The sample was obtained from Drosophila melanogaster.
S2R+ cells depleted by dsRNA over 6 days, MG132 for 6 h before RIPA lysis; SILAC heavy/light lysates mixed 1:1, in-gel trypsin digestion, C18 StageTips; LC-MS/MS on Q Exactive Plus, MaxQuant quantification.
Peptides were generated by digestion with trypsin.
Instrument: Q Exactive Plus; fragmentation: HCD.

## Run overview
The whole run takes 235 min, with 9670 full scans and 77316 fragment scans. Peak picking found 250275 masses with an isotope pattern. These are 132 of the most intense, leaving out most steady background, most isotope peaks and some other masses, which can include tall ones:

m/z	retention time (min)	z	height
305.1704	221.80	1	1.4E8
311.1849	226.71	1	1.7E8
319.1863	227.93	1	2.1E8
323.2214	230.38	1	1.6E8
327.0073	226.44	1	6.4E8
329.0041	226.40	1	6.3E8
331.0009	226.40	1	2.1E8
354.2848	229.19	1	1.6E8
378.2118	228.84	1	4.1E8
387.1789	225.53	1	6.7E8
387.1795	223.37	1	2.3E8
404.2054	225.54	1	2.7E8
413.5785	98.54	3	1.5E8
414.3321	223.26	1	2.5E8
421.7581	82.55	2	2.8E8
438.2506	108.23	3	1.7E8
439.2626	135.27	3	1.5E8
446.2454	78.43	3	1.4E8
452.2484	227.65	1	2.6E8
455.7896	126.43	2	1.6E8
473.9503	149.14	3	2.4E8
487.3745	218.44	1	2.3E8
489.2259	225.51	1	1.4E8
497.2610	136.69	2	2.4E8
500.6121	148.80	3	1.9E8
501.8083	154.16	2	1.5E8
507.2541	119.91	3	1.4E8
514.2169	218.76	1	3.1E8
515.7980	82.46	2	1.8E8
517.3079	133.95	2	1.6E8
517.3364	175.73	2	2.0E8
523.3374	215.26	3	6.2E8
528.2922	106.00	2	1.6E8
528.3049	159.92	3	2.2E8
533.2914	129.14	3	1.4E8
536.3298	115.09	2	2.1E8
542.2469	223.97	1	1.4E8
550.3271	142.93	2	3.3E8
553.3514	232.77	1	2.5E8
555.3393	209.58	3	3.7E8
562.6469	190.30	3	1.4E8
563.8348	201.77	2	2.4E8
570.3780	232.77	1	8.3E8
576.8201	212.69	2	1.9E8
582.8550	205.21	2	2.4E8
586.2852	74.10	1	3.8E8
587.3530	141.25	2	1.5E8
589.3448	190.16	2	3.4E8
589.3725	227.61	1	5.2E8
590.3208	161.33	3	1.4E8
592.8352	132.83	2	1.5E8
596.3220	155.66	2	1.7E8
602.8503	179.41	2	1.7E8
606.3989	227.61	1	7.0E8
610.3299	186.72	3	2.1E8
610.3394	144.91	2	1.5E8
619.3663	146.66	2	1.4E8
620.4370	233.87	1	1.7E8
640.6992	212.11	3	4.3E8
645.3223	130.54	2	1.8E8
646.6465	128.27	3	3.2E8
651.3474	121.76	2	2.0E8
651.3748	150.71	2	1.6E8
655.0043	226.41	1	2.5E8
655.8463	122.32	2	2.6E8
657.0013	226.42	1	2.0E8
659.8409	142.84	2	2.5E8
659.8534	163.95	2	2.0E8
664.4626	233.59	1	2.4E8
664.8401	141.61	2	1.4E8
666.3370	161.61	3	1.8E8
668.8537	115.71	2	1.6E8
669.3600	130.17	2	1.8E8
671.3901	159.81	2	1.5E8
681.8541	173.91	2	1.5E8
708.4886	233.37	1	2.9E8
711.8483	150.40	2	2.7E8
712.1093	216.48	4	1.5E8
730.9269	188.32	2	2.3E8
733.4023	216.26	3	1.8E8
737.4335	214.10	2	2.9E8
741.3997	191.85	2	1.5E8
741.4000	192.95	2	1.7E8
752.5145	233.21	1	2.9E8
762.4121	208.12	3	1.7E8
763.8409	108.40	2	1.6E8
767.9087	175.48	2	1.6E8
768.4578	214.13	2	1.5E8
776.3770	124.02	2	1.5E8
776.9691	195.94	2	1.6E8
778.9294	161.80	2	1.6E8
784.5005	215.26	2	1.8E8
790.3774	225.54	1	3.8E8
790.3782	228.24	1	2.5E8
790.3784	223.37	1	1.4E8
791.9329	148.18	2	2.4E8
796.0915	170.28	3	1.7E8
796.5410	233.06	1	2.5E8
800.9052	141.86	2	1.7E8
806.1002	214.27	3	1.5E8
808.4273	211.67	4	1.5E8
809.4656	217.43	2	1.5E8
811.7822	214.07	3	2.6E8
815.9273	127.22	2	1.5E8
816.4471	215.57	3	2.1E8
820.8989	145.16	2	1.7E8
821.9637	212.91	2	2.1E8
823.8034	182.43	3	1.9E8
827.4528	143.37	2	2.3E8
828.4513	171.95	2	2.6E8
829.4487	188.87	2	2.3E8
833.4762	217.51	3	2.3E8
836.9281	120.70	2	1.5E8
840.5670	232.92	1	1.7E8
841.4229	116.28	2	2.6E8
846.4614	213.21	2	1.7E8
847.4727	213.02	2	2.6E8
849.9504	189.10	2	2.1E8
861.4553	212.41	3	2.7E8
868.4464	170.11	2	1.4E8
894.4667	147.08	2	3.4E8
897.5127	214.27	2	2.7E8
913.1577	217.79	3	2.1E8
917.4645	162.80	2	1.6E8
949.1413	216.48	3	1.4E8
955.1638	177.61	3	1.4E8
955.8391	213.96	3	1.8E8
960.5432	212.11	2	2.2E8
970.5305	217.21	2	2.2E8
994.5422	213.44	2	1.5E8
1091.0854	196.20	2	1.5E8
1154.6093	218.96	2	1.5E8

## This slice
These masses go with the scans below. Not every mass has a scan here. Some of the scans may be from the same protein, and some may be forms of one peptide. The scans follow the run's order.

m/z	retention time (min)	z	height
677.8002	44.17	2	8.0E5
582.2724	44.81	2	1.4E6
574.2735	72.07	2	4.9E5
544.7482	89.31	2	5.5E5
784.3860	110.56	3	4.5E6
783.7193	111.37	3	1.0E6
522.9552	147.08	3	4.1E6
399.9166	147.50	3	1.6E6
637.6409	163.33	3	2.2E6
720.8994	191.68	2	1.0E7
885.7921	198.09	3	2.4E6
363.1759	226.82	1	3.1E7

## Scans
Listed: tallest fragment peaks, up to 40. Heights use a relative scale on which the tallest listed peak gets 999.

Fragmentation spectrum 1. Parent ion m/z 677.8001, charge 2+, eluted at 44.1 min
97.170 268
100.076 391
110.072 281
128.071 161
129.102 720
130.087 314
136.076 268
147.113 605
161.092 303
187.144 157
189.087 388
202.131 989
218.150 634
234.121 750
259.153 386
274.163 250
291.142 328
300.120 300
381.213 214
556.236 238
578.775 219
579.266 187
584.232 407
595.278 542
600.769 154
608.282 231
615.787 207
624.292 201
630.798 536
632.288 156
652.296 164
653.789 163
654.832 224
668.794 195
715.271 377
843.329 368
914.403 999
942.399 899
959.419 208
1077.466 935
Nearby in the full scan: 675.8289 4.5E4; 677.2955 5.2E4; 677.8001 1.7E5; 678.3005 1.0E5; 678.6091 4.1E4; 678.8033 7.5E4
Marked peaks: -
Peptide call: not identified

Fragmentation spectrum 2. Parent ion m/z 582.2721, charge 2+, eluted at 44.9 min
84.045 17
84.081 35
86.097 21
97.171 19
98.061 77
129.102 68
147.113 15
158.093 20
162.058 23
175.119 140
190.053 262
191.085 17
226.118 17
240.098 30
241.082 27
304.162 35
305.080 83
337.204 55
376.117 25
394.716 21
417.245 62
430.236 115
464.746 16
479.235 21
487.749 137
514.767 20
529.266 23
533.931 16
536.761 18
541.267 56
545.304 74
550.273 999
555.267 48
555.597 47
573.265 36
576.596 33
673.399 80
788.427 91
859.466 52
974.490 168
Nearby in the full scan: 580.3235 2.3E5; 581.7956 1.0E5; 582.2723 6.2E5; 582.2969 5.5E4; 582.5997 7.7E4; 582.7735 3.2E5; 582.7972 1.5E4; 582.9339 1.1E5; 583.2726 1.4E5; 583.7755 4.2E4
Marked peaks:
m/z 175.119: y1 +R
m/z 304.162: y2 +E
m/z 417.245: y3 +L
m/z 545.304: y4 +Q
m/z 673.399: y5 +K
m/z 337.204: y5^2
m/z 788.427: y6 +D
m/z 394.716: y6^2
m/z 859.466: y7 +A
m/z 430.236: y7^2
m/z 974.490: y8 +D
m/z 487.749: y8^2
m/z 190.053: b1 +[Acetyl]-M[Oxidation]
m/z 305.080: b2 +D
m/z 376.117: b3 +A
m/z 158.093: y1-17
m/z 479.235: y8-17^2
m/z 241.082: b2-64
m/z 162.058: a1
m/z 550.273: prec-64^2
m/z 573.265: prec-18^2
m/z 84.045: immonium E-18
m/z 84.081: immonium K-17
m/z 86.097: immonium L/I
Peptide call: [Acetyl]-M[Oxidation]DADKQLER
Confidence: 99%
Close rivals: none in contention
Protein: RNA-binding protein 4F (Rnp4F, Q9W4D2)

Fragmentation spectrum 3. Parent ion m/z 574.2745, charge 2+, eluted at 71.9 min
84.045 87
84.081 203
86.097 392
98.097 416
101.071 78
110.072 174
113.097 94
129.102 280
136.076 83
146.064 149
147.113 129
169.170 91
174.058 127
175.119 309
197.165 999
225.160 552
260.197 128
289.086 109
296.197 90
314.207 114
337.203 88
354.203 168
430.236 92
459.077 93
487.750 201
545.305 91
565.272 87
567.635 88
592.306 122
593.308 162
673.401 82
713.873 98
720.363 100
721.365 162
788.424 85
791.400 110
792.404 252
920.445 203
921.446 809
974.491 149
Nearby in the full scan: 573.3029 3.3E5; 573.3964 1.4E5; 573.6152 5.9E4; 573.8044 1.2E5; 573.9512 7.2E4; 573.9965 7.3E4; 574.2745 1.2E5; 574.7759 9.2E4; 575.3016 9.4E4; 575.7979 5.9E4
Against scan 2, this peptide measures about 16.00 Da lighter. Recurring here: scan 2's y1, y4, y5, y5^2, y6, y7^2, y8 and y8^2. Moved by the same mass: that scan's b1 to 174.058, b2 to 289.086.
Marked peaks:
m/z 175.119: y1 +R
m/z 545.305: y4 +QLE
m/z 673.401: y5 +K
m/z 337.203: y5^2
m/z 788.424: y6 +D
m/z 430.236: y7^2 +A
m/z 974.491: y8 +D
m/z 487.750: y8^2
m/z 174.058: b1 +[Acetyl]-M
m/z 289.086: b2 +D
m/z 146.064: a1
m/z 565.272: prec-18^2
m/z 84.045: immonium E-18
m/z 84.081: immonium K-17
m/z 86.097: immonium L/I
m/z 101.071: immonium Q
Peptide call: [Acetyl]-MDADKQLER
Confidence: 99%
Close rivals: none in contention
Protein: RNA-binding protein 4F (Rnp4F, Q9W4D2)

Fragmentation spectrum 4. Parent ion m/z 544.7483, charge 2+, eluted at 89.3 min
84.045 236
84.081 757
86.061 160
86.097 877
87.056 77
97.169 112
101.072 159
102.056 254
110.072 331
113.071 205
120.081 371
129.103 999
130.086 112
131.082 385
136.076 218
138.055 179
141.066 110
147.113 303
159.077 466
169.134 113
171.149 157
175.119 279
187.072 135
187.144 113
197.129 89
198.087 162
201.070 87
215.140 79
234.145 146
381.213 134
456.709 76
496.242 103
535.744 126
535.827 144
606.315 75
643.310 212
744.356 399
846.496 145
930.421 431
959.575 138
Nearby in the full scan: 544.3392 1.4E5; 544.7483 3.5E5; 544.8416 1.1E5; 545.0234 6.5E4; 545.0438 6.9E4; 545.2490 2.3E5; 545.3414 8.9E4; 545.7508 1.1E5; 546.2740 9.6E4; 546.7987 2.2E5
Marked peaks:
m/z 147.113: y1 +K
m/z 234.145: y2 +S
m/z 381.213: y3 +F
m/z 496.242: y4 +D
m/z 643.310: y5 +F
m/z 744.356: y6 +T
m/z 930.421: y8 +GE
m/z 159.077: b2 +GT
m/z 129.103: y1-18
m/z 130.086: y1-17
m/z 456.709: y8-18^2
m/z 141.066: b2-18
m/z 198.087: b3-18
m/z 131.082: a2
m/z 535.744: prec-18^2
m/z 84.045: immonium E-18
m/z 84.081: immonium K-17
m/z 102.056: immonium E
m/z 120.081: immonium F
Peptide call: GTGETFDFSK
Confidence: 99%
Close rivals: none in contention
Protein: Rab GDP dissociation inhibitor (Gdi, Q24349)

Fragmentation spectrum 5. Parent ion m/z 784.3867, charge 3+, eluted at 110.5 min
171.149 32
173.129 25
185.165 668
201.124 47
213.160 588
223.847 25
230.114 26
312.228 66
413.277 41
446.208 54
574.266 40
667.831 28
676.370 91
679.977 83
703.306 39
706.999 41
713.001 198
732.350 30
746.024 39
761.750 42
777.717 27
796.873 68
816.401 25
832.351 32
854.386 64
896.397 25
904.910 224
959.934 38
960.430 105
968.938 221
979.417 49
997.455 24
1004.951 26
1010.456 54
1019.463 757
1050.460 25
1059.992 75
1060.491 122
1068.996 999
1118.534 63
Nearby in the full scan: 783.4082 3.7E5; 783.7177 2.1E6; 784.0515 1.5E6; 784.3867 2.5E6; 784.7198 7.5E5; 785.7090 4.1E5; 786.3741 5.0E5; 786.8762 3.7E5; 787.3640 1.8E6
Marked peaks:
m/z 446.208: y3 +C[Nethylmaleimide]AK
m/z 574.266: y4 +Q
m/z 703.306: y5 +E
m/z 832.351: y6 +E
m/z 979.417: y7 +F
m/z 1050.460: y8 +A
m/z 667.831: y10^2 +RK
m/z 732.350: y11^2 +E
m/z 796.873: y12^2 +E
m/z 854.386: y13^2 +D
m/z 904.910: y14^2 +T
m/z 968.938: y15^2 +Q
m/z 1019.463: y16^2 +T
m/z 679.977: y16^3
m/z 1068.996: y17^2 +V
m/z 713.001: y17^3
m/z 1118.534: y18^2 +V
m/z 746.024: y18^3
m/z 213.160: b2 +LV
m/z 312.228: b3 +V
m/z 413.277: b4 +T
m/z 201.124: y2-17
m/z 896.397: y14-17^2
m/z 959.934: y15-18^2
m/z 960.430: y15-17^2
m/z 1010.456: y16-18^2
m/z 1059.992: y17-18^2
m/z 1060.491: y17-17^2
m/z 185.165: a2
m/z 777.717: prec-18^3
m/z 230.114: int. TQ
Peptide call: LVVTQTDEERKAFEEQC[Nethylmaleimide]AK with an M+2 precursor
Confidence: 99%
Close rivals: none in contention
Protein: RNA-binding protein 4F (Rnp4F, Q9W4D2)

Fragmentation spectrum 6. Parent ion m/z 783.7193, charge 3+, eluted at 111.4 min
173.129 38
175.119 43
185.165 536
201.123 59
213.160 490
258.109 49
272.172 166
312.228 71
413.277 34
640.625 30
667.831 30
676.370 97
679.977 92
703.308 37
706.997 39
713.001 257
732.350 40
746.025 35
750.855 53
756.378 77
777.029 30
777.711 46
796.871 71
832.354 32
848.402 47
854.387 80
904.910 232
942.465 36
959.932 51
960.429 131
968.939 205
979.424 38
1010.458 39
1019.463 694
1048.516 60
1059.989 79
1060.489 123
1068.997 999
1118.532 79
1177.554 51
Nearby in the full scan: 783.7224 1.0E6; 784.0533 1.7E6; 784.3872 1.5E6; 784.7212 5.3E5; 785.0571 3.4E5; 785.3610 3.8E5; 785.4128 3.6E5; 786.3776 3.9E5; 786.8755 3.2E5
Marked peaks:
m/z 703.308: y5
m/z 832.354: y6 +E
m/z 979.424: y7 +F
m/z 667.831: y10^2 +RKA
m/z 732.350: y11^2 +E
m/z 796.871: y12^2 +E
m/z 854.387: y13^2 +D
m/z 904.910: y14^2 +T
m/z 968.939: y15^2 +Q
m/z 1019.463: y16^2 +T
m/z 679.977: y16^3
m/z 1068.997: y17^2 +V
m/z 713.001: y17^3
m/z 1118.532: y18^2 +V
m/z 746.025: y18^3
m/z 213.160: b2 +LV
m/z 312.228: b3 +V
m/z 413.277: b4 +T
m/z 201.123: y2-17
m/z 959.932: y15-18^2
m/z 960.429: y15-17^2
m/z 1010.458: y16-18^2
m/z 1059.989: y17-18^2
m/z 1060.489: y17-17^2
m/z 185.165: a2
m/z 777.711: prec-18^3
m/z 258.109: int. EQ
Peptide call: LVVTQTDEERKAFEEQC[Nethylmaleimide]AK
Confidence: 99%
Close rivals: none in contention
Protein: RNA-binding protein 4F (Rnp4F, Q9W4D2)

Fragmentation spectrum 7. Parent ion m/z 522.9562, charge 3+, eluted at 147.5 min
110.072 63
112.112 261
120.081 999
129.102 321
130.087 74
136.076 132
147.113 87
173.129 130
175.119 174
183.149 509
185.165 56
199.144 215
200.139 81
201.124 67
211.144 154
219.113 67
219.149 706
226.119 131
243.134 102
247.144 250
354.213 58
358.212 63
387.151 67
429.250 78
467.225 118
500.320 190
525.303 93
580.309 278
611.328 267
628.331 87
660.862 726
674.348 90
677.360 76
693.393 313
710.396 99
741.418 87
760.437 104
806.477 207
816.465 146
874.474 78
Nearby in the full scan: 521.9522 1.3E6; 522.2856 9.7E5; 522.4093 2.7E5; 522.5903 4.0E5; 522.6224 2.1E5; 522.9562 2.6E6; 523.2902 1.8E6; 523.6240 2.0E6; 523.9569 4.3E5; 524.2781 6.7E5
Marked peaks:
m/z 175.119: y1 +R
m/z 467.225: y3 +YE
m/z 580.309: y4 +L
m/z 693.393: y5 +I
m/z 806.477: y6 +L
m/z 525.303: y8^2 +DK
m/z 611.328: y10^2 +GD
m/z 660.862: y11^2 +V
m/z 710.396: y12^2 +V
m/z 247.144: b2 +FV
m/z 874.474: b8
m/z 219.149: a2
m/z 199.144: int. VV
m/z 387.151: int. VGDD
m/z 120.081: immonium F
m/z 136.076: immonium Y
Peptide call: FVVGDDKLILYER
Confidence: 99%
Close rivals: none in contention
Protein: Vacuolar protein sorting-associated protein 41 homolog (lt, Q7PL76)

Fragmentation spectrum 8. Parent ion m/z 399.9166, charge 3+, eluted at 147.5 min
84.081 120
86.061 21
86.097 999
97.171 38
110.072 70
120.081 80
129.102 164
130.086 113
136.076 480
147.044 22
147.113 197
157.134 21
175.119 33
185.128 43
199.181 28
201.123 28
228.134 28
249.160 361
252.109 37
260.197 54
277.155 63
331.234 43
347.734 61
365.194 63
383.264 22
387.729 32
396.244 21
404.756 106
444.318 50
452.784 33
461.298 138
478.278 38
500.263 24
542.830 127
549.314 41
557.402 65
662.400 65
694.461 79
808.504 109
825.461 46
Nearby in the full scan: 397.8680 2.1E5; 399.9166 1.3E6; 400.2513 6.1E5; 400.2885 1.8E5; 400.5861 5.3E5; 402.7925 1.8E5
Marked peaks:
m/z 147.113: y1 +K
m/z 260.197: y2 +L
m/z 331.234: y3 +A
m/z 444.318: y4 +L
m/z 557.402: y5 +L
m/z 694.461: y6 +H
m/z 347.734: y6^2
m/z 808.504: y7 +N
m/z 404.756: y7^2
m/z 461.298: y8^2 +I
m/z 542.830: y9^2 +Y
m/z 277.155: b2 +LY
m/z 129.102: y1-18
m/z 130.086: y1-17
m/z 396.244: y7-17^2
m/z 452.784: y8-17^2
m/z 249.160: a2
m/z 157.134: int. LA-28
m/z 185.128: int. LA
m/z 228.134: int. IN
m/z 252.109: int. NH
m/z 365.194: int. INH
m/z 478.278: int. INHL
m/z 84.081: immonium K-17
m/z 86.097: immonium L/I
m/z 110.072: immonium H
m/z 136.076: immonium Y
Peptide call: LYINHLLALK
Confidence: 99%
Close rivals: none in contention
Protein: Vacuolar protein sorting-associated protein 41 homolog (lt, Q7PL76)

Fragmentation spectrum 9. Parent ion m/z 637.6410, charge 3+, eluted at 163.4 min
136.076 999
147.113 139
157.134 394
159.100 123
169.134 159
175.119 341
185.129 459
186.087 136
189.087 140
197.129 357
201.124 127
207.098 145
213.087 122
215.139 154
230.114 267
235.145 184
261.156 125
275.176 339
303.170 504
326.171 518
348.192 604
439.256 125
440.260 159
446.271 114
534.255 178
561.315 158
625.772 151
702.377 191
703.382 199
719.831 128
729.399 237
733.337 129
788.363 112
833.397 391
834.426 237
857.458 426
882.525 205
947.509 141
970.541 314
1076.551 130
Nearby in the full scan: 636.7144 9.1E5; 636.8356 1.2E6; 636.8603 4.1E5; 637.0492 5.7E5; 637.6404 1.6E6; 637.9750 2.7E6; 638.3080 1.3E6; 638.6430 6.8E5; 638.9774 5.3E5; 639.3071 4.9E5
Marked peaks: -
Peptide call: unassigned

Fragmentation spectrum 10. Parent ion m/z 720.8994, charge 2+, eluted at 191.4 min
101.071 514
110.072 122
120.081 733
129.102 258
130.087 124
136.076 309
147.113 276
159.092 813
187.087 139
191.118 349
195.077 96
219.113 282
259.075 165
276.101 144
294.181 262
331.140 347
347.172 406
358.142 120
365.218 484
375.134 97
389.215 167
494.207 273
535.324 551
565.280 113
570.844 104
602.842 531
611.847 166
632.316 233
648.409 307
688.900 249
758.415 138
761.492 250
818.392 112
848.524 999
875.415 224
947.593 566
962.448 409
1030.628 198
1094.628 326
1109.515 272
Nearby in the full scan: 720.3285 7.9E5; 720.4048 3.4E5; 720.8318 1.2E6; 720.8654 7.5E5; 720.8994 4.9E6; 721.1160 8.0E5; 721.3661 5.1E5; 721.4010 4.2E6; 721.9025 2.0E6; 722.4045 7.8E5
Marked peaks:
m/z 147.113: y1 +K
m/z 294.181: y2 +F
m/z 365.218: y3 +A
m/z 535.324: y5 +GI
m/z 648.409: y6 +I
m/z 761.492: y7 +L
m/z 848.524: y8 +S
m/z 947.593: y9 +V
m/z 1094.628: y10 +M[Oxidation]
m/z 611.847: y11^2 +Q
m/z 219.113: b2 +FA
m/z 347.172: b3 +Q
m/z 494.207: b4 +M[Oxidation]
m/z 129.102: y1-18
m/z 130.087: y1-17
m/z 1030.628: y10-64
m/z 602.842: y11-18^2
m/z 191.118: a2
m/z 688.900: prec-64^2
m/z 276.101: int. QM[Oxidation]
m/z 101.071: immonium Q
m/z 120.081: immonium F
Peptide call: FAQM[Oxidation]VSLIGIAFK
Confidence: 99%
Close rivals: none in contention
Protein: RNA-binding protein 4F (Rnp4F, Q9W4D2)
Looks chimeric with: SGWFSGWGWGGGAK, charge 2, m/z 720.33; its peaks: b3 331.140, y5 389.215, y7 632.316, y8 818.392, y9 875.415, y10 962.448, y11 1109.515

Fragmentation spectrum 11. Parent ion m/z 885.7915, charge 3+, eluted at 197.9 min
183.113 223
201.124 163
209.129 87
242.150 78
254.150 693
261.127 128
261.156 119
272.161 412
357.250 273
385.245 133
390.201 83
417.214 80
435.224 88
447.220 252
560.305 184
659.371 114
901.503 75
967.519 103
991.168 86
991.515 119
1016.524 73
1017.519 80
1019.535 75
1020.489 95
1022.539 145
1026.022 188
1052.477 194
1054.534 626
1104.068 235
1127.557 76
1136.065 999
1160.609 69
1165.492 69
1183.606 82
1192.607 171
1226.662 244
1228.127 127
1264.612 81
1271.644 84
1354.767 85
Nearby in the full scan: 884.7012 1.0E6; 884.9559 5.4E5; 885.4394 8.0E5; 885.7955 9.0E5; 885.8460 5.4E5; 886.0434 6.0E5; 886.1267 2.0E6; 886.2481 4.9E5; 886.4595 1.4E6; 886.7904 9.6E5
Marked peaks:
m/z 261.156: y3 +GGK
m/z 390.201: y4 +E
m/z 447.220: y5 +G
m/z 560.305: y6 +L
m/z 659.371: y7 +V
m/z 901.503: y9 +EI
m/z 1016.524: y10 +D
m/z 1226.662: y12 +PI
m/z 1354.767: y13 +K
m/z 1026.022: y19^2
m/z 1054.534: y20^2 +G
m/z 1136.065: y21^2 +Y
m/z 1192.607: y22^2 +I
m/z 1228.127: y23^2 +A
m/z 1271.644: y24^2 +S
m/z 201.124: b2 +LS
m/z 272.161: b3 +A
m/z 385.245: b4 +I
m/z 1022.539: y20-64^2
m/z 1104.068: y21-64^2
m/z 1127.557: y21-17^2
m/z 1160.609: y22-64^2
m/z 1183.606: y22-18^2
m/z 183.113: b2-18
m/z 254.150: b3-18
m/z 357.250: a4
m/z 261.127: int. M[Oxidation]L
m/z 435.224: int. SAIY
m/z 1017.519: y10 M+1
Peptide call: LSAIYGGTYM[Oxidation]LDKPIDEIVLGEGGK
Confidence: 99%
Close rivals: none in contention
Protein: Rab GDP dissociation inhibitor (Gdi, Q24349)

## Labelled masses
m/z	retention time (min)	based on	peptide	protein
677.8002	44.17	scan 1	not assigned	-
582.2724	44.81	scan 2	[Acetyl]-M[Oxidation]DADKQLER	Rnp4F
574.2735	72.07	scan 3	[Acetyl]-MDADKQLER	Rnp4F
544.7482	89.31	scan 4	GTGETFDFSK	Gdi
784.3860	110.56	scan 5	LVVTQTDEERKAFEEQC[Nethylmaleimide]AK with an M+2 precursor	Rnp4F
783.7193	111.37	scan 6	LVVTQTDEERKAFEEQC[Nethylmaleimide]AK	Rnp4F
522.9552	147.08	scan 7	FVVGDDKLILYER	lt
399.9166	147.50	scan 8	LYINHLLALK	lt
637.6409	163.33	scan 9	not assigned	-
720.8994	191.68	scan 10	FAQM[Oxidation]VSLIGIAFK	Rnp4F
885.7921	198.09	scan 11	LSAIYGGTYM[Oxidation]LDKPIDEIVLGEGGK	Gdi
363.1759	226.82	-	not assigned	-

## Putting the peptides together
- Scans 2, 3, 5, 6 and 10: 3 peptides of RNA-binding protein 4F (Rnp4F, Q9W4D2). These scans cover residues 1-9, 165-177 and 210-228 of its 941 residues.
- Scans 4 and 11: 2 peptides of Rab GDP dissociation inhibitor (Gdi, Q24349). These scans cover residues 241-265 and 425-434 of its 448 residues.
- Scans 7 and 8: 2 peptides of Vacuolar protein sorting-associated protein 41 homolog (lt, Q7PL76). These scans cover residues 146-158 and 400-409 of its 841 residues.